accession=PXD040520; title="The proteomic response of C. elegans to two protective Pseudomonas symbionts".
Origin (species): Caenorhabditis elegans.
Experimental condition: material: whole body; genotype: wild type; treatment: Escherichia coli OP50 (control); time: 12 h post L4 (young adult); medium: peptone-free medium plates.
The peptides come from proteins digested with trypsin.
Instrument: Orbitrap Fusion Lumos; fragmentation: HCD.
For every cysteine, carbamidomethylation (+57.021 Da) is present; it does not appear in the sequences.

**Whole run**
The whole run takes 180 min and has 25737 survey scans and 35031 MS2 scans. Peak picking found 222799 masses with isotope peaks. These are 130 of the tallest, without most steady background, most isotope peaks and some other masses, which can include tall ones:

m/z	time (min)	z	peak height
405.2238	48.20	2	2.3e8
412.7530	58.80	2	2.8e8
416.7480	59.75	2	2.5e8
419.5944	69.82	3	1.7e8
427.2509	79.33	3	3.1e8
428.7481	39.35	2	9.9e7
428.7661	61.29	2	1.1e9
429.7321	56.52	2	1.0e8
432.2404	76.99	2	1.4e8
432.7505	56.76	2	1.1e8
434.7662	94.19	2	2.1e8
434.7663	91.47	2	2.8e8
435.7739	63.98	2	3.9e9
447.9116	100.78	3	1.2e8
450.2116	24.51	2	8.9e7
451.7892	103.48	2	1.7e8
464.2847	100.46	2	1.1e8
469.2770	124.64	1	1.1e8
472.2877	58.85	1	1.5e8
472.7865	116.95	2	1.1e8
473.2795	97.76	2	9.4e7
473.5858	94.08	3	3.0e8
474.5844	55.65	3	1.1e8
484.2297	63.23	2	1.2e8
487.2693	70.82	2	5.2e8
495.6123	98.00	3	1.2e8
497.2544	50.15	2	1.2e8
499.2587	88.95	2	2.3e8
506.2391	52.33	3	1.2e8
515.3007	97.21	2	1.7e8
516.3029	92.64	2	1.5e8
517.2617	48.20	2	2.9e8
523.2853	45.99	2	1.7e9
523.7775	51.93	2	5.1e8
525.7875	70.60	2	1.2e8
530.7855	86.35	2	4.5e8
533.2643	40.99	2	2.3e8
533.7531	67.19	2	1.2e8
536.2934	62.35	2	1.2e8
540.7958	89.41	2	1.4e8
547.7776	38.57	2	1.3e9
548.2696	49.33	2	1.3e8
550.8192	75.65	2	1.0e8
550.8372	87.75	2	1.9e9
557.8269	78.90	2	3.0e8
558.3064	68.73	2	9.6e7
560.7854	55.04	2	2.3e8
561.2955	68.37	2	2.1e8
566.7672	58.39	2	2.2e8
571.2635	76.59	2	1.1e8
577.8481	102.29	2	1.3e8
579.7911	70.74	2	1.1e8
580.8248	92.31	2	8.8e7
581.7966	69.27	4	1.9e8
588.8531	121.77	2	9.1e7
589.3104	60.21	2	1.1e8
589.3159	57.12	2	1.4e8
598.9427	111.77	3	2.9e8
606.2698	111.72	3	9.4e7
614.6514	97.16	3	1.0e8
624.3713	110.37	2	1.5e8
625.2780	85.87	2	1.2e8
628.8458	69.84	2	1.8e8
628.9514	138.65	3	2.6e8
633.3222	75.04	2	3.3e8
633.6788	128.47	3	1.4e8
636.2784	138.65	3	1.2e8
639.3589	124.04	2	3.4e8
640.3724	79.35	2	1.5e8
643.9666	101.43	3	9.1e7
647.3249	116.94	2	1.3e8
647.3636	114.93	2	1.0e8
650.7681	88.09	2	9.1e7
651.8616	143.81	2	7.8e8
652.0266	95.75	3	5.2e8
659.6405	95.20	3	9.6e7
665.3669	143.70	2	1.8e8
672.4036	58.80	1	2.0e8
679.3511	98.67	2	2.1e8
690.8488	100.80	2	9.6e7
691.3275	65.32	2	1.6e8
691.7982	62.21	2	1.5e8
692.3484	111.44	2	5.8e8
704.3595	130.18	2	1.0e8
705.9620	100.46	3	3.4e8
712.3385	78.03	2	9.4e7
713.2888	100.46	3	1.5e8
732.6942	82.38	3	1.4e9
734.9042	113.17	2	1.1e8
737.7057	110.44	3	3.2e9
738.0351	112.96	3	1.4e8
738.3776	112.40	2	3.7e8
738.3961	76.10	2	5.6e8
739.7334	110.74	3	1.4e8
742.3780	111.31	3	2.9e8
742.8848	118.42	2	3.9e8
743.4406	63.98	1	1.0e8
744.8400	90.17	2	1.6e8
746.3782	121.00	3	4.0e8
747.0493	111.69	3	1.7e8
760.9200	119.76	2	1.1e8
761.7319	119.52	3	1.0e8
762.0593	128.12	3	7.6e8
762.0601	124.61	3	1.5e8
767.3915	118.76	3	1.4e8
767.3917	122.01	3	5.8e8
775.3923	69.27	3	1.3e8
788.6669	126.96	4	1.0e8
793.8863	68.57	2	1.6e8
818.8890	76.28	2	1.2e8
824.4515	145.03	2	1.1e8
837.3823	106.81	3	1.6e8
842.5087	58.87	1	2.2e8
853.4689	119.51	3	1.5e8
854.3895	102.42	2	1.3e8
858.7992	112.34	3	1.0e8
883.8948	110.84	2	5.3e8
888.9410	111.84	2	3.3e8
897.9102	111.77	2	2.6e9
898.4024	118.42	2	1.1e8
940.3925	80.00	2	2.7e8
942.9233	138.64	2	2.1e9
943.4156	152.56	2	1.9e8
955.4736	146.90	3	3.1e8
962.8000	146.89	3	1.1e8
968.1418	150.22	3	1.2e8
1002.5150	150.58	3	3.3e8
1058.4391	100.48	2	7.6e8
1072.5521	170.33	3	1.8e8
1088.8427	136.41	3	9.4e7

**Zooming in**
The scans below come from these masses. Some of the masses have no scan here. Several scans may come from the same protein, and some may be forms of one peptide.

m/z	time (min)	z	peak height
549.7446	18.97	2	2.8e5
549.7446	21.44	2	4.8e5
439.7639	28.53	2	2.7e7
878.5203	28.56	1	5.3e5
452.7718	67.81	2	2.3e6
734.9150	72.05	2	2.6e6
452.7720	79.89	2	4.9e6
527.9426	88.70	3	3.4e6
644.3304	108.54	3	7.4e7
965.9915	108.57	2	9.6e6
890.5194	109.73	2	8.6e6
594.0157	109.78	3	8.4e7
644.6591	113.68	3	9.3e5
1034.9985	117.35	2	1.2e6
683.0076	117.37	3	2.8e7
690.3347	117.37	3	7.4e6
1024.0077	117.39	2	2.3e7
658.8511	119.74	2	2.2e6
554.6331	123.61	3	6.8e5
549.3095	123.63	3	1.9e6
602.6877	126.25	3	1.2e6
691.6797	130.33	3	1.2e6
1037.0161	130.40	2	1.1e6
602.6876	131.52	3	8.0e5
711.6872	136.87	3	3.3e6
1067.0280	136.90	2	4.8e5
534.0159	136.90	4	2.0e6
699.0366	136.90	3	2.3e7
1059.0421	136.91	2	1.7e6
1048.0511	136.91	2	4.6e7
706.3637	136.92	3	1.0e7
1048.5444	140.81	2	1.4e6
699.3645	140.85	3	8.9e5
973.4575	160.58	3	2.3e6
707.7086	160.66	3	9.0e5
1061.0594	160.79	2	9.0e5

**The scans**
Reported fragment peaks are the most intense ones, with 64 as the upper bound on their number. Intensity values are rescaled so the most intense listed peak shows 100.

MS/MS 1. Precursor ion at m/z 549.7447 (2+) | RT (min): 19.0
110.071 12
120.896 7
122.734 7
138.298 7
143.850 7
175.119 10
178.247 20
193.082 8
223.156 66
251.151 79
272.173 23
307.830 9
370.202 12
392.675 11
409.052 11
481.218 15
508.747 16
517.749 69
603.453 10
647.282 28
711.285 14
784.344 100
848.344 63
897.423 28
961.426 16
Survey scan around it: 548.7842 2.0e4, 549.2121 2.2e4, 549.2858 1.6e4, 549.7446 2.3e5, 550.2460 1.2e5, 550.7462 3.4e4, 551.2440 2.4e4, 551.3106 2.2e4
Suggested sequence: HLHMEM(ox)ER - low; or HLHM(ox)EMER - low
Protein: Large ribosomal subunit protein uL6 (rpl-9, Q95Y90)
Ion assignments (top candidate): 784.344 -> y6-CH4SO; 251.151 -> b2; 517.749 -> parent-CH4SO 2+; 223.156 -> a2; 848.344 -> y6; 897.423 -> y7-CH4SO; 647.282 -> y5-CH4SO; 961.426 -> y7; 481.218 -> y7 2+; 711.285 -> y5; 370.202 -> b3-H2O; 110.071 -> immonium H; 175.119 -> y1

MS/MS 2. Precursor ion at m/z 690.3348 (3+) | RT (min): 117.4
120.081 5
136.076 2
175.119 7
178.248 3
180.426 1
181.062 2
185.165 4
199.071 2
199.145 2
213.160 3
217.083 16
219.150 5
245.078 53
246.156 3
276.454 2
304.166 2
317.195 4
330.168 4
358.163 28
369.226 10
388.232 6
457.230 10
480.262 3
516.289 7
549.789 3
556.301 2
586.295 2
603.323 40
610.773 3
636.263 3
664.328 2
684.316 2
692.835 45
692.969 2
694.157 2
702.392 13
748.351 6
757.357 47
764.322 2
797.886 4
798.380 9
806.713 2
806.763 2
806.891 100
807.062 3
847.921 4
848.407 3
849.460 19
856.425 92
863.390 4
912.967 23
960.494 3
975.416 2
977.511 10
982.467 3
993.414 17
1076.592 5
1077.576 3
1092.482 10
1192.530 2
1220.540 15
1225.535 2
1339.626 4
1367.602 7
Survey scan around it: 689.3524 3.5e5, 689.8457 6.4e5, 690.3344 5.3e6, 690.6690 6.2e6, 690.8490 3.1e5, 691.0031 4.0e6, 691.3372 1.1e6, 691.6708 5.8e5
Suggested sequence: DEIVVEGNDVQFVSQAAAR with a sodium ion in place of a proton (+21.982 Da) (unlocalised) - high
Protein: Large ribosomal subunit protein uL6 (rpl-9, Q95Y90)
Ion assignments: 806.891 -> y15 2+; 856.425 -> y16 2+; 245.078 -> b2; 757.357 -> y14 2+; 692.835 -> y13 2+; 603.323 -> y6; 358.163 -> b3; 912.967 -> y17 2+; 849.460 -> y8; 993.414 -> b9; 217.083 -> a2; 1220.540 -> b11; 702.392 -> y7; 457.230 -> b4; 1092.482 -> b10; 977.511 -> y9; 798.380 -> y15-NH3 2+; 516.289 -> y5; 1367.602 -> b12; 175.119 -> y1; 748.351 -> y14-H2O 2+; 388.232 -> y4; 120.081 -> immonium F; 1076.592 -> y10; 330.168 -> a3; 317.195 -> y3; 1339.626 -> a12; 185.165 -> internal IV-CO; 797.886 -> y15-H2O 2+; 847.921 -> y16-NH3 2+; 960.494 -> y9-NH3; 213.160 -> internal IV; 480.262 -> y9-H2O 2+; 246.156 -> y2; 684.316 -> y13-NH3 2+; 556.301 -> b5; 975.416 -> b9-H2O; 586.295 -> y6-NH3; 199.145 -> internal VV; 664.328 -> y12 2+

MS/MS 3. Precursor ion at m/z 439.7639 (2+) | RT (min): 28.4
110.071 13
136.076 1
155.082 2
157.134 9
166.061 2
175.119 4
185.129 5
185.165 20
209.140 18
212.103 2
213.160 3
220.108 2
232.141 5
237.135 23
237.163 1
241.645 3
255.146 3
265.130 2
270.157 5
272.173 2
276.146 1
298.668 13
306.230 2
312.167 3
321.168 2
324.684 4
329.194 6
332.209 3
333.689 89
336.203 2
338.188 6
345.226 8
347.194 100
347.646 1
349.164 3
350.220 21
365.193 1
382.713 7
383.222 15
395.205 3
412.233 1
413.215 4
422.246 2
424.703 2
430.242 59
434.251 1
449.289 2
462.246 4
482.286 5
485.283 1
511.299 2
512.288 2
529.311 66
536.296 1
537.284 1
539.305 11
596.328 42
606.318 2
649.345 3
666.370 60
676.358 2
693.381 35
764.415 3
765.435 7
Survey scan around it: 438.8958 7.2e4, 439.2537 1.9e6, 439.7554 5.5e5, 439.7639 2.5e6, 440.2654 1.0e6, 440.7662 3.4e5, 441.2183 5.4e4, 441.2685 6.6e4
Suggested sequence: IVHVTGPR - very high
Protein: Large ribosomal subunit protein uL6 (rpl-9, Q95Y90)
Ion assignments: 333.689 -> y6 2+; 529.311 -> y5; 666.370 -> y6; 430.242 -> y4; 237.135 -> internal VH; 350.220 -> b3; 185.165 -> a2; 209.140 -> internal VH-CO; 383.222 -> y7 2+; 110.071 -> immonium H; 765.435 -> y7; 329.194 -> y3; 175.119 -> y1; 413.215 -> y4-NH3; 324.684 -> y6-H2O 2+; 213.160 -> b2; 255.146 -> y2-NH3; 395.205 -> internal HVTG; 312.167 -> y3-NH3; 332.209 -> b3-H2O; 649.345 -> y6-NH3; 336.203 -> internal VHV; 155.082 -> internal GP; 511.299 -> y5-H2O; 272.173 -> y2; 449.289 -> b4; 512.288 -> y5-NH3; 412.233 -> y4-H2O
Probable co-eluting peptide: LAPGGHLGR, 2+, precursor 439.25. Ions: 185.129 -> b2; 232.141 -> y2; 345.226 -> y3; 482.286 -> y4; 539.305 -> y5; 596.328 -> y6; 693.381 -> y7; 764.415 -> y8

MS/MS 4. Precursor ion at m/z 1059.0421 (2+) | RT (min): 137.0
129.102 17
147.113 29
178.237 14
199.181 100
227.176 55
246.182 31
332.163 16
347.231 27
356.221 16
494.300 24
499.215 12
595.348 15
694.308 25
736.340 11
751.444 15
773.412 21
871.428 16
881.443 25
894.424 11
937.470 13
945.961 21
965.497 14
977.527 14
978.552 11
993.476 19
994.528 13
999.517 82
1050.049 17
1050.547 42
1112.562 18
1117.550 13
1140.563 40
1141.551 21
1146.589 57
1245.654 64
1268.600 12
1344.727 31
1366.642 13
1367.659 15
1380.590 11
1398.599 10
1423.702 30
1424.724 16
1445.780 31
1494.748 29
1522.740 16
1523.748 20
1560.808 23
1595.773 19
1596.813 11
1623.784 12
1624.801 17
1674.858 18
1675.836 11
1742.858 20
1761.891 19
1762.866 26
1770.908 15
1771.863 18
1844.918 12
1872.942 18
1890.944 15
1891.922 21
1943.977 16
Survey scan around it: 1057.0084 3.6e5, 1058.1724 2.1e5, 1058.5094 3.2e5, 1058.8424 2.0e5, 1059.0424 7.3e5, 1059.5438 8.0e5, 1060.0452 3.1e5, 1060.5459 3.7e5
Suggested sequence: LIESNDTVVFPEGVTFTVK, carrying a sodium ion in place of a proton (+21.982 Da) at an undetermined site - high
Protein: Large ribosomal subunit protein uL6 (rpl-9, Q95Y90)
Ion assignments: 199.181 -> a2; 999.517 -> y9; 1245.654 -> y11; 1146.589 -> y10; 227.176 -> b2; 1050.547 -> parent-NH3 2+; 1344.727 -> y12; 246.182 -> y2; 1445.780 -> y13; 1423.702 -> b13; 147.113 -> y1; 1494.748 -> a14; 347.231 -> y3; 881.443 -> y16 2+; 494.300 -> y4; 1560.808 -> y14; 945.961 -> y17 2+; 1523.748 -> b14 iso1; 1761.891 -> y16; 1872.942 -> y17-H2O; 1674.858 -> y15; 1050.049 -> parent-H2O 2+; 129.102 -> y1-H2O; 1624.801 -> b15 iso1; 356.221 -> b3; 1522.740 -> b14; 751.444 -> y7; 1890.944 -> y17; 595.348 -> y5; 1366.642 -> b12; 1623.784 -> b15

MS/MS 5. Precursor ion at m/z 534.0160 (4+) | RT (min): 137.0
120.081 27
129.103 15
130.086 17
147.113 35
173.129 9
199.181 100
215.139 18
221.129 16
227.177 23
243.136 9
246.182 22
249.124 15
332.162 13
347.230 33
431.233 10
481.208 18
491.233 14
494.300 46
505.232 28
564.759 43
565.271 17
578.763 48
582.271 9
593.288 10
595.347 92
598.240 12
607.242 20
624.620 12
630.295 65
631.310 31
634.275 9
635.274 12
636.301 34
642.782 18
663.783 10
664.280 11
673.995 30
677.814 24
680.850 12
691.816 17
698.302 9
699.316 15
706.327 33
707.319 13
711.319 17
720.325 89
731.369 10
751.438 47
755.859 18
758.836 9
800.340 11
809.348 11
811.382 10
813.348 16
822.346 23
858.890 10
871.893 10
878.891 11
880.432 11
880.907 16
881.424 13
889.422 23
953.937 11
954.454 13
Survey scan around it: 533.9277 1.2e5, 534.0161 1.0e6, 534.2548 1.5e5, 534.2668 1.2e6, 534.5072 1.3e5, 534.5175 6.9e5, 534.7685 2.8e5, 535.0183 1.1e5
Against scan 4, the neutral mass is about 15.97 Da heavier. The peaks in common include scan 4's b2, y1, y2, y3, y4, y5 and y7. Shifted by that mass, divided by the ion's charge: that scan's y16 2+ to 889.422, y17 2+ to 953.937.
Suggested sequence: LIESNDTVVFPEGVTFTVK, carrying a calcium ion in place of two protons (+37.947 Da) at an undetermined site - high
Protein: Large ribosomal subunit protein uL6 (rpl-9, Q95Y90)
Ion assignments: 199.181 -> a2; 595.347 -> y5; 751.438 -> y7; 494.300 -> y4; 147.113 -> y1; 347.230 -> y3; 631.310 -> y11 2+; 120.081 -> immonium F; 227.177 -> b2; 889.422 -> y16 2+; 246.182 -> y2; 130.086 -> y1-NH3; 880.907 -> y16-NH3 2+; 129.103 -> y1-H2O; 680.850 -> y12 2+; 953.937 -> y17 2+; 731.369 -> y13 2+

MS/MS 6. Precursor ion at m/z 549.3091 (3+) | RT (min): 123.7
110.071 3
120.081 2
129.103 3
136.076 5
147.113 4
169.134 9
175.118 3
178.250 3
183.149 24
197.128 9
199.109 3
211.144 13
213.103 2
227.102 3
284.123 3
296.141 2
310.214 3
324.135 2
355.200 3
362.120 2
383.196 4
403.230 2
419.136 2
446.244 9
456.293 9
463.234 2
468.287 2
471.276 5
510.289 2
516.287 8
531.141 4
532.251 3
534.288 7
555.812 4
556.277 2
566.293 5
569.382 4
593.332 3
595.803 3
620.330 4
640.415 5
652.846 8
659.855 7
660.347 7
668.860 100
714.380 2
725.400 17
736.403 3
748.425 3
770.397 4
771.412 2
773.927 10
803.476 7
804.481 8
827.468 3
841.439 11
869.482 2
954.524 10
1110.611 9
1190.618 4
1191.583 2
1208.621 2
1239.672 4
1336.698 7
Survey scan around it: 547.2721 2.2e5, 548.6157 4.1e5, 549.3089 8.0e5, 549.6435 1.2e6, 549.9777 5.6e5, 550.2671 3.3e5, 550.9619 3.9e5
Suggested sequence: no peptide assigned

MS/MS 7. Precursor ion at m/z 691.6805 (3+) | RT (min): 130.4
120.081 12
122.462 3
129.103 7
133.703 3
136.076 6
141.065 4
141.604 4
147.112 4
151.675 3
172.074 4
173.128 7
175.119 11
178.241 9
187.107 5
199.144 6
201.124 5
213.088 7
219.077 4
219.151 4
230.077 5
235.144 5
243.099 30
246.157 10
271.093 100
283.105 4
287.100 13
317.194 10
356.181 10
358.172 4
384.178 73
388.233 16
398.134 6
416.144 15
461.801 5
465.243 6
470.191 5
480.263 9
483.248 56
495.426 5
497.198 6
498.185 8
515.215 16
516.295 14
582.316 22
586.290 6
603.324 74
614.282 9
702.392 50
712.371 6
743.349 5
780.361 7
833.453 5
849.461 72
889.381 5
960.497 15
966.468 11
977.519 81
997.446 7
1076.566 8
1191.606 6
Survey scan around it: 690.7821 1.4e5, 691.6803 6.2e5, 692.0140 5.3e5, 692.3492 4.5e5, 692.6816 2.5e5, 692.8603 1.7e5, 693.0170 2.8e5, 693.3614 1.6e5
Against scan 2, the neutral mass is about 4.04 Da heavier. The peaks in common include scan 2's y2, y3, y4, y5, y6, y7, y8 and y9. Moved by the same mass: that scan's b9 to 997.446.
Suggested sequence: (+26)-DEIVVEGNDVQFVSQAAAR - high
Protein: Large ribosomal subunit protein uL6 (rpl-9, Q95Y90)
Ion assignments: 271.093 -> b2; 977.519 -> y9; 603.324 -> y6; 384.178 -> b3; 849.461 -> y8; 483.248 -> b4; 702.392 -> y7; 243.099 -> a2; 582.316 -> b5; 388.233 -> y4; 960.497 -> y9-NH3; 416.144 -> internal EGND; 516.295 -> y5; 287.100 -> internal GND; 120.081 -> immonium F; 175.119 -> y1; 356.181 -> a3; 246.157 -> y2; 317.194 -> y3; 480.263 -> y9-H2O 2+; 997.446 -> b9; 1191.606 -> y11; 199.144 -> internal VV; 586.290 -> y6-NH3; 187.107 -> internal VS; 230.077 -> internal ND; 358.172 -> internal SQAA

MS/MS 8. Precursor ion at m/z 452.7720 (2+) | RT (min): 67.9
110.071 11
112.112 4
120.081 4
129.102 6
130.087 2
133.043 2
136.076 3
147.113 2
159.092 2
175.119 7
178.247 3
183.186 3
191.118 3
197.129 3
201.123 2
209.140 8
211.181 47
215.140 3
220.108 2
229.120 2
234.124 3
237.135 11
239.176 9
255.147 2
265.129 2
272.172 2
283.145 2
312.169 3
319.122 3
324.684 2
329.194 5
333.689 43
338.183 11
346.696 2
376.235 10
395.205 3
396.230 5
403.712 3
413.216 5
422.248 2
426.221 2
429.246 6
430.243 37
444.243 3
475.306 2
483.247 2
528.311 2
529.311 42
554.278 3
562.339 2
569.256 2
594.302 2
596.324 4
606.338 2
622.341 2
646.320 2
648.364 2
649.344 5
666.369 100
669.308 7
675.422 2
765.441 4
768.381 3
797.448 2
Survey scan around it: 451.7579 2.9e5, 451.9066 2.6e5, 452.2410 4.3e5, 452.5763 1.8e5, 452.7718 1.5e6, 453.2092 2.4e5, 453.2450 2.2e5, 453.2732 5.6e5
Compared with scan 3, the neutral mass is about 26.02 Da heavier. Recurring here: scan 3's y1, y2, y3, y4, y5, y6, y6 2+ and y7. Shifted by that mass: that scan's b2 to 239.176, b3 to 376.235, b4 to 475.306.
Suggested sequence: (+26)-IVHVTGPR - high
Protein: Large ribosomal subunit protein uL6 (rpl-9, Q95Y90)
Ion assignments: 666.369 -> y6; 211.181 -> a2; 333.689 -> y6 2+; 529.311 -> y5; 430.243 -> y4; 110.071 -> immonium H; 237.135 -> internal VH; 338.183 -> internal HVT; 376.235 -> b3; 239.176 -> b2; 209.140 -> internal VH-CO; 175.119 -> y1; 649.344 -> y6-NH3; 329.194 -> y3; 413.216 -> y4-NH3; 765.441 -> y7; 112.112 -> a1; 312.169 -> y3-NH3; 395.205 -> internal HVTG; 255.147 -> y2-NH3; 201.123 -> internal VT; 324.684 -> y6-H2O 2+; 648.364 -> y6-H2O; 272.172 -> y2; 475.306 -> b4

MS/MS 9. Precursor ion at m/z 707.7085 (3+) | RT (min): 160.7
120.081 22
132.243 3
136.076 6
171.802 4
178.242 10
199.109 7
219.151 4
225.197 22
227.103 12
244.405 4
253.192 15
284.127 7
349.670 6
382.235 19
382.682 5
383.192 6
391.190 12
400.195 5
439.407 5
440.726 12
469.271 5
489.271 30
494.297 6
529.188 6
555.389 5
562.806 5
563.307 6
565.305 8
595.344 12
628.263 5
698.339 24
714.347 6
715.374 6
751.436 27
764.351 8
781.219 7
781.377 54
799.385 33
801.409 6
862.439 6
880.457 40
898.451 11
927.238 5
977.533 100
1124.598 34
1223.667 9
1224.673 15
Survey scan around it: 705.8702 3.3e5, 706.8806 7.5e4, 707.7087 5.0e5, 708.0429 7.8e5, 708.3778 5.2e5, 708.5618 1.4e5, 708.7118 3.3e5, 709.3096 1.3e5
Against scan 4, the neutral mass is about 4.03 Da heavier. Recurring here: that scan's y4, y5 and y7.
Suggested sequence: (+26)-LIESNDTVVFPEGVTFTVK - high
Protein: Large ribosomal subunit protein uL6 (rpl-9, Q95Y90)
Ion assignments: 977.533 -> y9; 781.377 -> b7-H2O; 880.457 -> b8-H2O; 1124.598 -> y10; 799.385 -> b7; 489.271 -> y9 2+; 751.436 -> y7; 698.339 -> b6; 120.081 -> immonium F; 225.197 -> a2; 382.235 -> b3; 253.192 -> b2; 595.344 -> y5; 227.103 -> internal PE; 898.451 -> b8; 1223.667 -> y11; 565.305 -> b5-H2O; 284.127 -> internal PEG; 199.109 -> internal PE-CO; 383.192 -> internal PEGV; 563.307 -> y10 2+ iso1; 494.297 -> y4; 469.271 -> b4; 562.806 -> y10 2+

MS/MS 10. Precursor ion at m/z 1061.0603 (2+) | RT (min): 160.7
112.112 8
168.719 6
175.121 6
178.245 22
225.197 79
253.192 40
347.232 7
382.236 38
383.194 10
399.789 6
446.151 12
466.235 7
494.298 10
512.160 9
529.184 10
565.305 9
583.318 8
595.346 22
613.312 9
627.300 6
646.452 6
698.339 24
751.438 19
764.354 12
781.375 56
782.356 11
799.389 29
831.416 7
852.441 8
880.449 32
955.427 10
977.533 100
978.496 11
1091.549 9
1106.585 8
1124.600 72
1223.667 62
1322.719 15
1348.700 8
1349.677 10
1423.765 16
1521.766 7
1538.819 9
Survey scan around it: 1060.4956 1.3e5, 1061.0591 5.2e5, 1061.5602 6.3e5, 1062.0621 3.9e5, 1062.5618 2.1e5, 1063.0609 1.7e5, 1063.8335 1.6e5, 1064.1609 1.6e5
Same neutral mass as scan 9, at another charge and at about the same time. The peaks in common include that scan's b6, b7, y4, y5, y7, y9, y10 and y11.
Suggested sequence: (+26)-LIESNDTVVFPEGVTFTVK - high
Protein: Large ribosomal subunit protein uL6 (rpl-9, Q95Y90)
Ion assignments: 977.533 -> y9; 225.197 -> a2; 1124.600 -> y10; 1223.667 -> y11; 781.375 -> b7-H2O; 253.192 -> b2; 382.236 -> b3; 880.449 -> b8-H2O; 799.389 -> b7; 698.339 -> b6; 595.346 -> y5; 751.438 -> y7; 1423.765 -> y13; 1322.719 -> y12; 446.151 -> internal ESND; 782.356 -> b7-NH3; 383.194 -> internal PEGV; 494.298 -> y4; 565.305 -> b5-H2O; 1538.819 -> y14; 1106.585 -> y10-H2O; 112.112 -> a1; 583.318 -> b5; 347.232 -> y3; 1521.766 -> y14-NH3

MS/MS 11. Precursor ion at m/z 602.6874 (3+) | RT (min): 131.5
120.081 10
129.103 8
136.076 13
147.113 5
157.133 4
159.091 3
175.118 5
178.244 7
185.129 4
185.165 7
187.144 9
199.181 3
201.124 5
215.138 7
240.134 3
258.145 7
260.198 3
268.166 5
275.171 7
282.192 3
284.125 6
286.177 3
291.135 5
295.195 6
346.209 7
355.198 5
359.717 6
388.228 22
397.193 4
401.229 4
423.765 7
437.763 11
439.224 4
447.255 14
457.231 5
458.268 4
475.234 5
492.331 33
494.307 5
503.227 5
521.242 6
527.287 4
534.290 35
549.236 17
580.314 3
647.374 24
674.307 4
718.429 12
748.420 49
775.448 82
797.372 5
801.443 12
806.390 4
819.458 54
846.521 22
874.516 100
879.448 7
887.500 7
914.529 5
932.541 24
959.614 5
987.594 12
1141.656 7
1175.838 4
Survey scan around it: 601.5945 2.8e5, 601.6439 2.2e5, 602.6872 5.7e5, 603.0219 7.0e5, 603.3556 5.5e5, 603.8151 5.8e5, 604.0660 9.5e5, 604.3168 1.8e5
Suggested sequence: (+26)-RVPLPEGVIATISTAQK - moderate
Protein: Large ribosomal subunit protein uL6 (rpl-9, Q95Y90), if the peptide is right
Ion assignments: 874.516 -> b8; 775.448 -> b7; 819.458 -> y8; 748.420 -> y7; 534.290 -> y5; 492.331 -> b4; 932.541 -> y9; 647.374 -> y6; 388.228 -> b7 2+; 846.521 -> a8; 447.255 -> y4; 801.443 -> y8-H2O; 987.594 -> b9; 718.429 -> b6; 437.763 -> b8 2+; 187.144 -> internal TI-CO; 129.103 -> y1-H2O; 258.145 -> y2-NH3; 346.209 -> y3; 275.171 -> y2; 215.138 -> internal TI; 284.125 -> internal PEG; 295.195 -> b5 2+; 359.717 -> b6 2+; 914.529 -> y9-H2O; 147.113 -> y1; 268.166 -> internal IAT-H2O; 494.307 -> b9 2+; 201.124 -> internal IS; 401.229 -> y8-H2O 2+; 157.133 -> internal IA-CO; 185.129 -> internal IA; 286.177 -> internal IAT; 282.192 -> b2

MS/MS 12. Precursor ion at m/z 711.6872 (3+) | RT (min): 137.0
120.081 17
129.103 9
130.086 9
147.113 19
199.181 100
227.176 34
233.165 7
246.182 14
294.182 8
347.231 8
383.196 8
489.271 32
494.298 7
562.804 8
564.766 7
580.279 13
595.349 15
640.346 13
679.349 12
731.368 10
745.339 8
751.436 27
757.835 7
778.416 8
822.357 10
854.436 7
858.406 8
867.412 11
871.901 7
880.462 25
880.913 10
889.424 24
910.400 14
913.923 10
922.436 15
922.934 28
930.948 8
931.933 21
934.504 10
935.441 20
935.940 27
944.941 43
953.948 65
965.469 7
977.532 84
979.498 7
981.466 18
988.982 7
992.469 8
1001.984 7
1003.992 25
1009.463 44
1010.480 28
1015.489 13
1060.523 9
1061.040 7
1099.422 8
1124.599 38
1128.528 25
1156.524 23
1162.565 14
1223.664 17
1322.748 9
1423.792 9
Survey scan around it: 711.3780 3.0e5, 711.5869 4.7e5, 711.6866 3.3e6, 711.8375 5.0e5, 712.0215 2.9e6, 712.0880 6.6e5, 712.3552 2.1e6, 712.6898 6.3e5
Same neutral mass as scan 5, at another charge and at about the same time. A modification may sit on another residue here, which would move the fragments between the two sites. Recurring here: scan 5's y1, y2, y3, y4, y5, y7, y16 2+ and y17 2+.
Suggested sequence: LIESNDTVVFPEGVTFTVK with a potassium ion in place of a proton (+37.956 Da); the site is not settled - high
Protein: Large ribosomal subunit protein uL6 (rpl-9, Q95Y90)
Ion assignments: 199.181 -> a2; 977.532 -> y9; 953.948 -> y17 2+; 1009.463 -> b9; 944.941 -> y17-H2O 2+; 1124.599 -> y10; 227.176 -> b2; 489.271 -> y9 2+; 1010.480 -> y18 2+; 751.436 -> y7; 889.424 -> y16 2+; 1156.524 -> b10; 147.113 -> y1; 981.466 -> a9; 120.081 -> immonium F; 1223.664 -> y11; 595.349 -> y5; 910.400 -> b8; 246.182 -> y2; 880.913 -> y16-NH3 2+; 1322.748 -> y12; 1423.792 -> y13; 129.103 -> y1-H2O; 130.086 -> y1-NH3; 383.196 -> internal PEGV; 347.231 -> y3; 562.804 -> y10 2+; 494.298 -> y4; 1001.984 -> y18-NH3 2+

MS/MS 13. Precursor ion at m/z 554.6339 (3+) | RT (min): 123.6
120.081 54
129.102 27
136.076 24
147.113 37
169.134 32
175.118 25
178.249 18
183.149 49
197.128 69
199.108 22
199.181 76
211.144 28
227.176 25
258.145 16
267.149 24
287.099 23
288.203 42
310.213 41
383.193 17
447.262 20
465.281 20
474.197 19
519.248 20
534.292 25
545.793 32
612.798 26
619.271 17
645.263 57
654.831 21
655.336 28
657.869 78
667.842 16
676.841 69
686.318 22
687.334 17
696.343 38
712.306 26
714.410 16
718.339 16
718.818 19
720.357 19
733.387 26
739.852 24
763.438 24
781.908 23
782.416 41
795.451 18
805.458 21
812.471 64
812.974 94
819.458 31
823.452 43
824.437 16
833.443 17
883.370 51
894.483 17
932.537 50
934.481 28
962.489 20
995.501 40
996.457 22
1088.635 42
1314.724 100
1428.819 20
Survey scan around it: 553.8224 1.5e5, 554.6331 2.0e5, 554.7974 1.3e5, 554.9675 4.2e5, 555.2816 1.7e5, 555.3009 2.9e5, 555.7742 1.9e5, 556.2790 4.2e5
Suggested sequence: VPLPEGVIATISTAQK plus a potassium ion in place of a proton (+37.956 Da), site not determined - high
Protein: Large ribosomal subunit protein uL6 (rpl-9, Q95Y90)
Ion assignments: 676.841 -> y13 2+; 197.128 -> b2; 932.537 -> y9; 1088.635 -> y11; 782.416 -> y15 2+ iso1; 310.213 -> b3; 147.113 -> y1; 169.134 -> a2; 819.458 -> y8; 129.102 -> y1-H2O; 733.387 -> y14 2+; 534.292 -> y5; 781.908 -> y15 2+; 447.262 -> y4; 258.145 -> y2-NH3; 667.842 -> y13-H2O 2+

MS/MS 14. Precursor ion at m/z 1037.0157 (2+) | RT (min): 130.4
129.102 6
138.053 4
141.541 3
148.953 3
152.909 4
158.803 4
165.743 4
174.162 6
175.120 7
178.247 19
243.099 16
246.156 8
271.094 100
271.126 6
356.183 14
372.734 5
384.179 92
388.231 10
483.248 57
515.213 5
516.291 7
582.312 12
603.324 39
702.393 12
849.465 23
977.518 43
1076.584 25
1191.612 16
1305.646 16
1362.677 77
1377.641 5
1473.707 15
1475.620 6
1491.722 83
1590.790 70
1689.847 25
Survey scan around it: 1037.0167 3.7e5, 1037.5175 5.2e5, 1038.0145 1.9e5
The same neutral mass as scan 7, in a different charge state and at about the same time. Shared peaks include scan 7's y2, y4, y5, y6, y7, y8, y9 and y11.
Suggested sequence: (+26)-DEIVVEGNDVQFVSQAAAR - high
Protein: Large ribosomal subunit protein uL6 (rpl-9, Q95Y90)
Ion assignments: 271.094 -> b2; 384.179 -> b3; 1491.722 -> y14; 1362.677 -> y13; 1590.790 -> y15; 483.248 -> b4; 977.518 -> y9; 603.324 -> y6; 1076.584 -> y10; 1689.847 -> y16; 849.465 -> y8; 1305.646 -> y12; 1191.612 -> y11; 243.099 -> a2; 1473.707 -> y14-H2O; 356.183 -> a3; 582.312 -> b5; 702.393 -> y7; 388.231 -> y4; 246.156 -> y2; 175.120 -> y1; 516.291 -> y5

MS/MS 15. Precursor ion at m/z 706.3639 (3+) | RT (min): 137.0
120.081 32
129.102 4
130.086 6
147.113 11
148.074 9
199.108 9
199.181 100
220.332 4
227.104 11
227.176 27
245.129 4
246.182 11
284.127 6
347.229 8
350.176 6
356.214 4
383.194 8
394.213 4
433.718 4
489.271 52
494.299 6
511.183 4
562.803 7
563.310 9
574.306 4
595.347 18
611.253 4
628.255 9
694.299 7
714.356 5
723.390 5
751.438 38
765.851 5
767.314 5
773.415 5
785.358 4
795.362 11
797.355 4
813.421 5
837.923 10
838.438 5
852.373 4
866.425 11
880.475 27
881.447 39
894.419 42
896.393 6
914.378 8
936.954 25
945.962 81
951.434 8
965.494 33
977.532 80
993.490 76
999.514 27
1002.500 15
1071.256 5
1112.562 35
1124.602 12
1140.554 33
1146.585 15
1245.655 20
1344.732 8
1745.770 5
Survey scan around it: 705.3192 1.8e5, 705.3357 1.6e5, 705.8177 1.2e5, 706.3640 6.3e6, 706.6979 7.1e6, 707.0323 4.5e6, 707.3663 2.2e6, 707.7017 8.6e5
Same neutral mass as scan 4, in a different charge state and at about the same time. A modification may sit on another residue here, which would move the fragments between the two sites. The peaks in common include that scan's y1, y2, y3, y4, y5, y7, y16 2+ and y17 2+.
Suggested sequence: LIESNDTVVFPEGVTFTVK with a sodium ion in place of a proton (+21.982 Da) (unlocalised) - high
Protein: Large ribosomal subunit protein uL6 (rpl-9, Q95Y90)
Ion assignments: 199.181 -> a2; 945.962 -> y17 2+; 977.532 -> y9; 993.490 -> b9; 489.271 -> y9 2+; 894.419 -> b8; 881.447 -> y16 2+; 751.438 -> y7; 1112.562 -> a10; 965.494 -> a9; 1140.554 -> b10; 120.081 -> immonium F; 227.176 -> b2; 880.475 -> y8; 936.954 -> y17-H2O 2+; 595.347 -> y5; 1002.500 -> y18 2+; 1124.602 -> y10; 147.113 -> y1; 246.182 -> y2; 866.425 -> a8; 227.104 -> internal PE; 837.923 -> y15 2+; 199.108 -> internal PE-CO; 563.310 -> y10 2+ iso1; 383.194 -> internal PEGV; 347.229 -> y3; 694.299 -> b6; 562.803 -> y10 2+; 494.299 -> y4; 284.127 -> internal PEG; 130.086 -> y1-NH3; 129.102 -> y1-H2O; 245.129 -> internal FP; 356.214 -> b3

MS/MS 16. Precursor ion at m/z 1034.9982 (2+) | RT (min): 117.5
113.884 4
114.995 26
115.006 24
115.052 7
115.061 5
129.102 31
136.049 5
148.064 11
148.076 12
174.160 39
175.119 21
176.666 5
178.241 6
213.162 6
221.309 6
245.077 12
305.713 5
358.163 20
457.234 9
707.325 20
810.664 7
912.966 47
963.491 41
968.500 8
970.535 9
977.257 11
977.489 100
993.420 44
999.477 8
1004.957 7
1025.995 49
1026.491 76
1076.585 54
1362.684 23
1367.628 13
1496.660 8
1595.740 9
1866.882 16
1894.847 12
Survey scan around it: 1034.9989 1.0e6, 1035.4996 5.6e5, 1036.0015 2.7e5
Suggested sequence: DEIVVEGNDVQFVSQAAAR + a sodium ion in place of a proton (+21.982 Da) (site open) - low
Protein: Large ribosomal subunit protein uL6 (rpl-9, Q95Y90), if the peptide is right
Ion assignments: 977.489 -> y18 2+; 1026.491 -> parent-NH3 2+; 1076.585 -> y10; 1025.995 -> parent-H2O 2+; 912.966 -> y17 2+; 993.420 -> b9; 1362.684 -> y13; 175.119 -> y1; 358.163 -> b3; 707.325 -> b6; 1367.628 -> b12; 245.077 -> b2; 457.234 -> b4; 1595.740 -> y15-NH3; 1496.660 -> y14-NH3; 213.162 -> internal IV

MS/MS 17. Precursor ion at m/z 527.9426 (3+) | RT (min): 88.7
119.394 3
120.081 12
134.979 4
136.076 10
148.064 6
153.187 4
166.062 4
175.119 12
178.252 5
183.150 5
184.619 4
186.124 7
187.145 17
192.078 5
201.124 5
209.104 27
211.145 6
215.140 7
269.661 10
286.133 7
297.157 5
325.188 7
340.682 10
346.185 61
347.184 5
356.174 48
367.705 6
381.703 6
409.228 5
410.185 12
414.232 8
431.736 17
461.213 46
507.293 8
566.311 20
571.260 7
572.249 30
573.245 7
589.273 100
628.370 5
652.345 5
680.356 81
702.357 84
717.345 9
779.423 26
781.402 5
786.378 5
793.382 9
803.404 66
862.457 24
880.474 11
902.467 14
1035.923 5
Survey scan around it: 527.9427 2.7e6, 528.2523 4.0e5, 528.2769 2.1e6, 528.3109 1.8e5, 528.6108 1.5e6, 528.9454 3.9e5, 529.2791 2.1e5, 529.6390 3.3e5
Suggested sequence: AHFPINVTLQDGNR - very high
Protein: Large ribosomal subunit protein uL6 (rpl-9, Q95Y90)
Ion assignments: 589.273 -> y5; 702.357 -> y6; 680.356 -> b6; 803.404 -> y7; 346.185 -> y3; 356.174 -> b3; 461.213 -> y4; 572.249 -> y5-NH3; 209.104 -> b2; 779.423 -> b7; 862.457 -> b8-H2O; 566.311 -> b5; 187.145 -> internal TL-CO; 431.736 -> b8-H2O 2+; 902.467 -> y8; 120.081 -> immonium F; 175.119 -> y1; 880.474 -> b8; 340.682 -> b6 2+; 215.140 -> internal TL; 325.188 -> internal PIN; 286.133 -> y5-H2O 2+; 571.260 -> y5-H2O; 381.703 -> b7-NH3 2+; 211.145 -> internal PI; 786.378 -> y7-NH3; 201.124 -> internal VT; 183.150 -> internal PI-CO

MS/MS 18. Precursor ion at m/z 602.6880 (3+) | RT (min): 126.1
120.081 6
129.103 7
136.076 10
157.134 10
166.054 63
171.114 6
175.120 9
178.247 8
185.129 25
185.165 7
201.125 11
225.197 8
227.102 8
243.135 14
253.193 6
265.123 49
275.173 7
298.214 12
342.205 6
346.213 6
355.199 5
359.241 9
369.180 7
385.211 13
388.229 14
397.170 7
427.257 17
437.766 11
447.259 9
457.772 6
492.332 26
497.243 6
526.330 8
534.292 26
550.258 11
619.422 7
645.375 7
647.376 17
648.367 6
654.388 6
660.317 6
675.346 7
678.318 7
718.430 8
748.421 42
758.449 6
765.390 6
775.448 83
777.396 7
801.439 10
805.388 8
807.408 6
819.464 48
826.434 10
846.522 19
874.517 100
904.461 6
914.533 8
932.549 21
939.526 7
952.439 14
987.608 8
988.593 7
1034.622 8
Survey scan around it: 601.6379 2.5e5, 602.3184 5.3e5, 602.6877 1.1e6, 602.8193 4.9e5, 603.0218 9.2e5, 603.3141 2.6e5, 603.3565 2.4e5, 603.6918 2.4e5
Compared with scan 13, the neutral mass is about 144.16 Da heavier. The peaks in common include scan 13's y4, y5, y8 and y9.
Suggested sequence: (+26)-RVPLPEGVIATISTAQK - moderate
Protein: Large ribosomal subunit protein uL6 (rpl-9, Q95Y90), if the peptide is right
Ion assignments: 874.517 -> b8; 775.448 -> b7; 819.464 -> y8; 748.421 -> y7; 492.332 -> b4; 534.292 -> y5; 185.129 -> internal IA; 932.549 -> y9; 846.522 -> a8; 647.376 -> y6; 388.229 -> b7 2+; 437.766 -> b8 2+; 201.125 -> internal IS; 157.134 -> internal IA-CO; 447.259 -> y4; 227.102 -> internal PE; 914.533 -> y9-H2O; 987.608 -> b9; 718.430 -> b6; 129.103 -> y1-H2O; 275.173 -> y2; 346.213 -> y3; 457.772 -> y9-H2O 2+

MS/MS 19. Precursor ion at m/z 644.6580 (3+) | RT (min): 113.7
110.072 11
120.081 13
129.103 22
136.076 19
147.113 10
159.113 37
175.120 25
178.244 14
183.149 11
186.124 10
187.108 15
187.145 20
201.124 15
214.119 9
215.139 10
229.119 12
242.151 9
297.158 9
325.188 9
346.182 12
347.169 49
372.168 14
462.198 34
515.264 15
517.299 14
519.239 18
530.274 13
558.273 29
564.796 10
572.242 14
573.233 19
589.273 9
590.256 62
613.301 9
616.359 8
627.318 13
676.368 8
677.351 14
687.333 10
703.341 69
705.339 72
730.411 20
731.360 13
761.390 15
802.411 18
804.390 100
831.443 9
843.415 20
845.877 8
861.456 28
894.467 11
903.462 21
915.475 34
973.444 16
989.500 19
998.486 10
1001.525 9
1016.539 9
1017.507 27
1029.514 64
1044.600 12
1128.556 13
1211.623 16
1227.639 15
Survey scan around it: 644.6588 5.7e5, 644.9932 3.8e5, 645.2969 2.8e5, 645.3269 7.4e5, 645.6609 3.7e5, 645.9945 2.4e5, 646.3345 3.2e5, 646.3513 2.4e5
Suggested sequence: SVYAHFPINVTLQDGN(deam)R - high
Protein: Large ribosomal subunit protein uL6 (rpl-9, Q95Y90)
Ion assignments: 804.390 -> y7; 705.339 -> b6; 703.341 -> y6; 1029.514 -> b9; 590.256 -> y5; 347.169 -> y3; 159.113 -> a2; 915.475 -> b8; 462.198 -> y4; 558.273 -> b5; 1017.507 -> y9; 175.120 -> y1; 903.462 -> y8; 187.145 -> internal TL-CO; 136.076 -> immonium Y; 573.233 -> y5-NH3; 519.239 -> internal YAHF; 1211.623 -> b11-H2O; 187.108 -> b2; 1227.639 -> y11; 201.124 -> internal VT; 515.264 -> b9 2+; 372.168 -> internal YAH; 572.242 -> y5-H2O; 530.274 -> a5; 120.081 -> immonium F; 110.072 -> immonium H; 564.796 -> b10 2+; 687.333 -> b6-H2O; 215.139 -> internal TL; 186.124 -> internal NV-CO; 1001.525 -> a9; 325.188 -> internal PIN; 242.151 -> internal LQ; 214.119 -> internal NV

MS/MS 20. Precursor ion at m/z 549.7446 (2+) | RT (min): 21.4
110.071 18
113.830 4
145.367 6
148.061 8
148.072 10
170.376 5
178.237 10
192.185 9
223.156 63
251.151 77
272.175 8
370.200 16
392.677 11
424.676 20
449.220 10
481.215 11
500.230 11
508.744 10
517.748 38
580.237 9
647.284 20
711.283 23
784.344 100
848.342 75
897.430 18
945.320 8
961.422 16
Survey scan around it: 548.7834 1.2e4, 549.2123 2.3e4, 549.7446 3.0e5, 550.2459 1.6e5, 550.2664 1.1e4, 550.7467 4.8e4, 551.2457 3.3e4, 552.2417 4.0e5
Suggested sequence: HLHMEM(ox)ER - high; or HLHM(ox)EMER - very low
Protein: Large ribosomal subunit protein uL6 (rpl-9, Q95Y90)
Ion assignments (top candidate): 784.344 -> y6-CH4SO; 251.151 -> b2; 848.342 -> y6; 223.156 -> a2; 517.748 -> parent-CH4SO 2+; 711.283 -> y5; 647.284 -> y5-CH4SO; 424.676 -> y6 2+; 897.430 -> y7-CH4SO; 110.071 -> immonium H; 370.200 -> b3-H2O; 961.422 -> y7; 392.677 -> y6-CH4SO 2+; 481.215 -> y7 2+; 449.220 -> y7-CH4SO 2+; 580.237 -> y4

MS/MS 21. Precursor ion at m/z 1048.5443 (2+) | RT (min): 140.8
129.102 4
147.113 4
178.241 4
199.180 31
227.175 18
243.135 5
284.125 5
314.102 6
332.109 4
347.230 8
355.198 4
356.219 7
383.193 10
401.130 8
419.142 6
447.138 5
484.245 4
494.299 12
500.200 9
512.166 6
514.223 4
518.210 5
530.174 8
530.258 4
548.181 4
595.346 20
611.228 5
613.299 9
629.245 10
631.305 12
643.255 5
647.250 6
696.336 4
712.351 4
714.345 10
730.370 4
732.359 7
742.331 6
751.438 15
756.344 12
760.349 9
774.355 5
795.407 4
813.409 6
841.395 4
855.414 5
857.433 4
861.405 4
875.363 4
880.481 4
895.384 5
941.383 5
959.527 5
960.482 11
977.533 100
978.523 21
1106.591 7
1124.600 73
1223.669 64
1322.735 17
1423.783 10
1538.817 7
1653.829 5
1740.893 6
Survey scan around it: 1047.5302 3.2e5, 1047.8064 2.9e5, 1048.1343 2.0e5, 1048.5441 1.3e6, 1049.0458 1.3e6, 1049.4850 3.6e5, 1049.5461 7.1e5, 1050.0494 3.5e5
Against scan 4, the neutral mass is about 21.00 Da lighter. The peaks in common include that scan's b2, b3, y1, y3, y4, y5 and y7. Shifted by that mass: that scan's y15 to 1653.829.
Suggested sequence: LIESN(deam)DTVVFPEGVTFTVK - very high
Protein: Large ribosomal subunit protein uL6 (rpl-9, Q95Y90)
Ion assignments: 977.533 -> y9; 1124.600 -> y10; 1223.669 -> y11; 199.180 -> a2; 595.346 -> y5; 227.175 -> b2; 1322.735 -> y12; 751.438 -> y7; 756.344 -> b7-H2O; 494.299 -> y4; 1423.783 -> y13; 383.193 -> internal PEGV; 347.230 -> y3; 1106.591 -> y10-H2O; 356.219 -> b3; 1538.817 -> y14; 314.102 -> internal ESN(deam)-H2O; 419.142 -> internal SN(deam)DT; 855.414 -> b8-H2O; 284.125 -> internal PEG; 959.527 -> y9-H2O; 1653.829 -> y15; 447.138 -> internal ESN(deam)D; 243.135 -> internal IE; 774.355 -> b7; 484.245 -> internal PEGVT; 332.109 -> internal ESN(deam); 129.102 -> y1-H2O; 147.113 -> y1; 880.481 -> y8

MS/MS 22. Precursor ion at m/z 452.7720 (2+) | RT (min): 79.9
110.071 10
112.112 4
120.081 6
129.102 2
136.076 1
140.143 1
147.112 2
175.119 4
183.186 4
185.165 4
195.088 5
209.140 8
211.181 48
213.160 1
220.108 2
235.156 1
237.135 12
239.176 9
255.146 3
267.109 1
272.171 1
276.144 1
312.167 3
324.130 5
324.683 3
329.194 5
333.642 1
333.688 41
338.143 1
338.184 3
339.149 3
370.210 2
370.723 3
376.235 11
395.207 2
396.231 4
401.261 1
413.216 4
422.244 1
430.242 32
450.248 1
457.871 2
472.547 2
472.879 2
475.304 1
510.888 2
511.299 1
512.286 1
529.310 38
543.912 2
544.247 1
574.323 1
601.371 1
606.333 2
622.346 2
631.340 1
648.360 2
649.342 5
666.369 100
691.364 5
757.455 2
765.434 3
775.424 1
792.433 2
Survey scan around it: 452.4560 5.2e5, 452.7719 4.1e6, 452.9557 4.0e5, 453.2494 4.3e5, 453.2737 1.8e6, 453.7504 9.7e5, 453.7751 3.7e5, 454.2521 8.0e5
Same precursor as scan 8, but 12 min later. Recurring here: scan 8's y1, y2, y3, y4, y5, y6, y6 2+ and y7.
Suggested sequence: (+26)-IVHVTGPR - high
Protein: Large ribosomal subunit protein uL6 (rpl-9, Q95Y90)
Ion assignments: 666.369 -> y6; 211.181 -> a2; 333.688 -> y6 2+; 529.310 -> y5; 430.242 -> y4; 237.135 -> internal VH; 376.235 -> b3; 110.071 -> immonium H; 239.176 -> b2; 209.140 -> internal VH-CO; 649.342 -> y6-NH3; 329.194 -> y3; 413.216 -> y4-NH3; 112.112 -> a1; 175.119 -> y1; 312.167 -> y3-NH3; 255.146 -> y2-NH3; 324.683 -> y6-H2O 2+; 338.184 -> internal HVT; 765.434 -> y7; 395.207 -> internal HVTG; 648.360 -> y6-H2O; 511.299 -> y5-H2O; 475.304 -> b4; 272.171 -> y2; 512.286 -> y5-NH3

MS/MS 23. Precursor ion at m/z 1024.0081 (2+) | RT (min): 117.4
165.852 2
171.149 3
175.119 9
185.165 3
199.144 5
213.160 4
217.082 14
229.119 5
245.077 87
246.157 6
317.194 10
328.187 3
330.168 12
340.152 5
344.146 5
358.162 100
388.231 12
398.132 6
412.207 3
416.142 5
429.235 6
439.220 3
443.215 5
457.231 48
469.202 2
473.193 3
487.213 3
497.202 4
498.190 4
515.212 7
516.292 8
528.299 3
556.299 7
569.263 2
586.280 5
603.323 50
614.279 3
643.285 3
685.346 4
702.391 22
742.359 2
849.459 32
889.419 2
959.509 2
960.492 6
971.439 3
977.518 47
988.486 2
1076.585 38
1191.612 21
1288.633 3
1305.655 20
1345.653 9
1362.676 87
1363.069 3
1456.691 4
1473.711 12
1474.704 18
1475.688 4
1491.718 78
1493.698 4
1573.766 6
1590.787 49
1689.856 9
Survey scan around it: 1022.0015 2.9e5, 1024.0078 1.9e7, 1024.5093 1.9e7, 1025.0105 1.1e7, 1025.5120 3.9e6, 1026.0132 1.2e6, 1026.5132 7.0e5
Against scan 2, the neutral mass is about 21.98 Da lighter. Shared peaks include scan 2's y3, y4, y5, y6, y7, y8, y9 and y10. Shifted by that mass: scan 2's b9 to 971.439.
Suggested sequence: DEIVVEGNDVQFVSQAAAR - very high
Protein: Large ribosomal subunit protein uL6 (rpl-9, Q95Y90)
Ion assignments: 358.162 -> b3; 245.077 -> b2; 1362.676 -> y13; 1491.718 -> y14; 603.323 -> y6; 1590.787 -> y15; 457.231 -> b4; 977.518 -> y9; 1076.585 -> y10; 849.459 -> y8; 702.391 -> y7; 1191.612 -> y11; 1305.655 -> y12; 1474.704 -> y14-NH3; 217.082 -> a2; 388.231 -> y4; 330.168 -> a3; 1473.711 -> y14-H2O; 317.194 -> y3; 1689.856 -> y16; 175.119 -> y1; 516.292 -> y5; 556.299 -> b5; 1573.766 -> y15-NH3; 960.492 -> y9-NH3; 246.157 -> y2; 429.235 -> a4; 199.144 -> internal VV; 229.119 -> internal VE; 416.142 -> internal EGND; 340.152 -> b3-H2O; 213.160 -> internal IV; 685.346 -> b6; 171.149 -> internal VV-CO; 439.220 -> b4-H2O; 328.187 -> internal VVE; 185.165 -> internal IV-CO; 971.439 -> b9; 1288.633 -> y12-NH3; 742.359 -> b7; 959.509 -> y9-H2O

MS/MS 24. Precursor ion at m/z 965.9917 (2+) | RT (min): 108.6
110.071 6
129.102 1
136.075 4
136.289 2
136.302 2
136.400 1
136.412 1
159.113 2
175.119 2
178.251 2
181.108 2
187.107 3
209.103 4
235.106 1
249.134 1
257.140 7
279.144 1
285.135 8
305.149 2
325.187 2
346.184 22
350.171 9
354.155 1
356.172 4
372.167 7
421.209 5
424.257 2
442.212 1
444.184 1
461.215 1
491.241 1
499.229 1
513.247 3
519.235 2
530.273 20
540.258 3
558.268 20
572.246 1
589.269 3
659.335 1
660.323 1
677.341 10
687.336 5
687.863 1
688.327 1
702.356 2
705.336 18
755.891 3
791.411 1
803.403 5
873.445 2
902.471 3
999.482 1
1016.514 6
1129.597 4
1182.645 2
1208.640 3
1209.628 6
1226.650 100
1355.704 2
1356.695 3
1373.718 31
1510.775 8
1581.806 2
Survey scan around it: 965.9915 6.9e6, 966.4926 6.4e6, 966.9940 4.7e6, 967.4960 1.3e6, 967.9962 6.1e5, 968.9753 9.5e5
Relative to scan 19, this peptide measures about 0.98 Da lighter. Shared peaks include scan 19's b2, b5, b6 and y1. Shifted by that mass: that scan's y3 to 346.184, y4 to 461.215, y5 to 589.269, y6 to 702.356, y7 to 803.403.
Suggested sequence: SVYAHFPINVTLQDGNR - very high
Protein: Large ribosomal subunit protein uL6 (rpl-9, Q95Y90)
Ion assignments: 1226.650 -> y11; 1373.718 -> y12; 346.184 -> y3; 558.268 -> b5; 530.273 -> a5; 705.336 -> b6; 677.341 -> a6; 350.171 -> b3; 1510.775 -> y13; 285.135 -> internal HF; 372.167 -> internal YAH; 257.140 -> internal HF-CO; 110.071 -> immonium H; 1209.628 -> y11-NH3; 1016.514 -> y9; 803.403 -> y7; 421.209 -> b4; 209.103 -> internal AH; 136.075 -> immonium Y; 356.172 -> internal AHF; 1129.597 -> y10; 902.471 -> y8; 540.258 -> b5-H2O; 1208.640 -> y11-H2O; 187.107 -> b2; 755.891 -> y13 2+; 1356.695 -> y12-NH3; 589.269 -> y5; 175.119 -> y1; 702.356 -> y6; 325.187 -> internal PIN; 519.235 -> internal YAHF; 1355.704 -> y12-H2O; 181.108 -> internal AH-CO; 424.257 -> internal PINV; 159.113 -> a2; 1581.806 -> y14; 461.215 -> y4; 444.184 -> y4-NH3; 999.482 -> y9-NH3; 572.246 -> y5-NH3; 791.411 -> y14 2+; 235.106 -> internal YA

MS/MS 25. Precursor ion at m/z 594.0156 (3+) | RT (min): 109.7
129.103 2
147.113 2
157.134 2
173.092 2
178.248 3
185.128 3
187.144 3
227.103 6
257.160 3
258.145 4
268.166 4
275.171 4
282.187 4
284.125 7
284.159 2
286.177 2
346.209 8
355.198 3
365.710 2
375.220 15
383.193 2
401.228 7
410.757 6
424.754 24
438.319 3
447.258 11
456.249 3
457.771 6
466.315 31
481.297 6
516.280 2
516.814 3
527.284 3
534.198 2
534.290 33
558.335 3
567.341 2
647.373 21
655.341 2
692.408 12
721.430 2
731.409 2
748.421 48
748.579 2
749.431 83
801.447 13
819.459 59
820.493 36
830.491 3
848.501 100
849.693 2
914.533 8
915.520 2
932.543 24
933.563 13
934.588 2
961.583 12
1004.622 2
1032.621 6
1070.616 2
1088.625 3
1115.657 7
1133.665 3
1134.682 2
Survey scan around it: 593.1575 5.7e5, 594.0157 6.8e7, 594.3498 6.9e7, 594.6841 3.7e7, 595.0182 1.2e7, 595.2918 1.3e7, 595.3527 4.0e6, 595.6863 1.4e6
Compared with scan 13, this peptide measures about 118.15 Da heavier. Shared peaks include that scan's y1, y4, y5, y8, y9 and y11.
Suggested sequence: RVPLPEGVIATISTAQK - very high
Protein: Large ribosomal subunit protein uL6 (rpl-9, Q95Y90)
Ion assignments: 848.501 -> b8; 749.431 -> b7; 819.459 -> y8; 748.421 -> y7; 534.290 -> y5; 466.315 -> b4; 424.754 -> b8 2+; 932.543 -> y9; 647.373 -> y6; 375.220 -> b7 2+; 801.447 -> y8-H2O; 961.583 -> b9; 692.408 -> b6; 447.258 -> y4; 914.533 -> y9-H2O; 346.209 -> y3; 1115.657 -> b11-H2O; 401.228 -> y8-H2O 2+; 284.125 -> internal PEG; 1032.621 -> b10; 457.771 -> y9-H2O 2+; 481.297 -> b9 2+; 227.103 -> internal PE; 258.145 -> y2-NH3; 268.166 -> internal IAT-H2O; 282.187 -> b5 2+; 275.171 -> y2; 1088.625 -> y11; 558.335 -> b11-H2O 2+; 830.491 -> b8-H2O; 185.128 -> internal IA; 257.160 -> y2-H2O; 438.319 -> a4; 1133.665 -> b11; 516.814 -> b10 2+; 915.520 -> y9-NH3; 157.134 -> internal IA-CO; 365.710 -> y7-H2O 2+; 147.113 -> y1; 1070.616 -> y11-H2O; 286.177 -> internal IAT; 567.341 -> b11 2+; 173.092 -> internal AT; 129.103 -> y1-H2O; 383.193 -> internal PEGV; 1004.622 -> a10; 516.280 -> y5-H2O

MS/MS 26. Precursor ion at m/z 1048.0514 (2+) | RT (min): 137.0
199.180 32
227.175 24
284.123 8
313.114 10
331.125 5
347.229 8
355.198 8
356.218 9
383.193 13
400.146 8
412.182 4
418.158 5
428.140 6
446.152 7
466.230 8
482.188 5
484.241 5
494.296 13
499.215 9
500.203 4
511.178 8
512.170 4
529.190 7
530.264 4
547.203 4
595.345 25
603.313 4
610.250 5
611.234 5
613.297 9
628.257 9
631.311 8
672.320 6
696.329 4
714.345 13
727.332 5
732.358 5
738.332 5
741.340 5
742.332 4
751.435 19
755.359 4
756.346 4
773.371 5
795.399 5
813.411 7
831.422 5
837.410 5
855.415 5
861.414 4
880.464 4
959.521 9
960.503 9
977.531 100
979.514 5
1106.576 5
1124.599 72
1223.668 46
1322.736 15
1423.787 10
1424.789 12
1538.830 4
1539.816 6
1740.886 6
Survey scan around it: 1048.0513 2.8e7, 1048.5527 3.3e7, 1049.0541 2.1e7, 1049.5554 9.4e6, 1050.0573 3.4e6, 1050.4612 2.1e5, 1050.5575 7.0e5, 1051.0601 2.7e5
Against scan 21, the neutral mass is about 0.99 Da lighter. The peaks in common include scan 21's y4, y5, y7, y9, y10, y11, y12 and y13. Moved by the same mass: scan 21's b7 to 773.371.
Suggested sequence: LIESNDTVVFPEGVTFTVK - very high
Protein: Large ribosomal subunit protein uL6 (rpl-9, Q95Y90)
Ion assignments: 977.531 -> y9; 1124.599 -> y10; 1223.668 -> y11; 199.180 -> a2; 595.345 -> y5; 227.175 -> b2; 751.435 -> y7; 1322.736 -> y12; 383.193 -> internal PEGV; 494.296 -> y4; 1424.789 -> y13 iso1; 1423.787 -> y13; 313.114 -> internal ESN-H2O; 959.521 -> y9-H2O; 356.218 -> b3; 960.503 -> y9-NH3; 631.311 -> internal PEGVTF; 347.229 -> y3; 284.123 -> internal PEG; 446.152 -> internal ESND; 672.320 -> b6; 484.241 -> internal PEGVT; 418.158 -> internal SNDT; 331.125 -> internal ESN; 773.371 -> b7; 855.415 -> b8-NH3; 756.346 -> b7-NH3; 755.359 -> b7-H2O

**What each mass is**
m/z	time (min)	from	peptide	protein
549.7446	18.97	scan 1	HLHMEM(ox)ER (site uncertain)	rpl-9
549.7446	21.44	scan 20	HLHMEM(ox)ER (site uncertain)	rpl-9
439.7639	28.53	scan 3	IVHVTGPR	rpl-9
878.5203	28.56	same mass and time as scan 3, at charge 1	IVHVTGPR	rpl-9
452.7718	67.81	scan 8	(+26)-IVHVTGPR	rpl-9
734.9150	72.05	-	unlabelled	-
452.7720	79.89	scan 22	(+26)-IVHVTGPR	rpl-9
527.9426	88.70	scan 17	AHFPINVTLQDGNR	rpl-9
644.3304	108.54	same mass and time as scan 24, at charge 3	SVYAHFPINVTLQDGNR	rpl-9
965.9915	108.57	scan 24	SVYAHFPINVTLQDGNR	rpl-9
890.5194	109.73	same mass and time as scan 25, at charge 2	RVPLPEGVIATISTAQK	rpl-9
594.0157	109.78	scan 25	RVPLPEGVIATISTAQK	rpl-9
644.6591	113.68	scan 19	SVYAHFPINVTLQDGN(deam)R	rpl-9
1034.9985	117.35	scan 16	DEIVVEGNDVQFVSQAAAR and a sodium ion in place of a proton (+21.982 Da), position not fixed by the fragments (only a guess)	rpl-9, if the peptide is right
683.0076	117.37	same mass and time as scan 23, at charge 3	DEIVVEGNDVQFVSQAAAR	rpl-9
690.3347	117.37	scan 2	DEIVVEGNDVQFVSQAAAR with a sodium ion in place of a proton (+21.982 Da); the site is not settled	rpl-9
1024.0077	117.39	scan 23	DEIVVEGNDVQFVSQAAAR	rpl-9
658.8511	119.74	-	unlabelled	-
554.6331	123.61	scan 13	VPLPEGVIATISTAQK plus a potassium ion in place of a proton (+37.956 Da), site not determined	rpl-9
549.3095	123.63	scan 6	unlabelled	-
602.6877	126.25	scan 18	(+26)-RVPLPEGVIATISTAQK (uncertain)	rpl-9, if the peptide is right
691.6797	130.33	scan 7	(+26)-DEIVVEGNDVQFVSQAAAR	rpl-9
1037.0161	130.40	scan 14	(+26)-DEIVVEGNDVQFVSQAAAR	rpl-9
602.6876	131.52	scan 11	(+26)-RVPLPEGVIATISTAQK (uncertain)	rpl-9, if the peptide is right
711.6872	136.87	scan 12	LIESNDTVVFPEGVTFTVK plus a potassium ion in place of a proton (+37.956 Da), site not determined	rpl-9
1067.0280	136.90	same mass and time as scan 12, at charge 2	LIESNDTVVFPEGVTFTVK + a potassium ion in place of a proton (+37.956 Da) (site open)	rpl-9
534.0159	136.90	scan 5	LIESNDTVVFPEGVTFTVK + a calcium ion in place of two protons (+37.947 Da) (site open)	rpl-9
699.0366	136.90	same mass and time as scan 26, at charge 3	LIESNDTVVFPEGVTFTVK	rpl-9
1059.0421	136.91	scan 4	LIESNDTVVFPEGVTFTVK with a sodium ion in place of a proton (+21.982 Da); the site is not settled	rpl-9
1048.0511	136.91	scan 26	LIESNDTVVFPEGVTFTVK	rpl-9
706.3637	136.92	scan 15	LIESNDTVVFPEGVTFTVK + a sodium ion in place of a proton (+21.982 Da) (site open)	rpl-9
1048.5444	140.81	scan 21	LIESN(deam)DTVVFPEGVTFTVK	rpl-9
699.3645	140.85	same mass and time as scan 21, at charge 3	LIESN(deam)DTVVFPEGVTFTVK	rpl-9
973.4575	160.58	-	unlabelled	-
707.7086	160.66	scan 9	(+26)-LIESNDTVVFPEGVTFTVK	rpl-9
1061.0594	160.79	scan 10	(+26)-LIESNDTVVFPEGVTFTVK	rpl-9

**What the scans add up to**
- Scans 1, 2, 3, 4, 5, 7, 8, 9, 10, 12, 13, 14, 15, 17, 19, 20, 21, 22, 23, 24, 25 and 26: 8 peptides of Large ribosomal subunit protein uL6 (rpl-9, Q95Y90). These scans cover residues 3-21, 24-31, 40-47, 92-108 and 123-158 of its 189 residues. Scans 11, 16 and 18 may belong here too.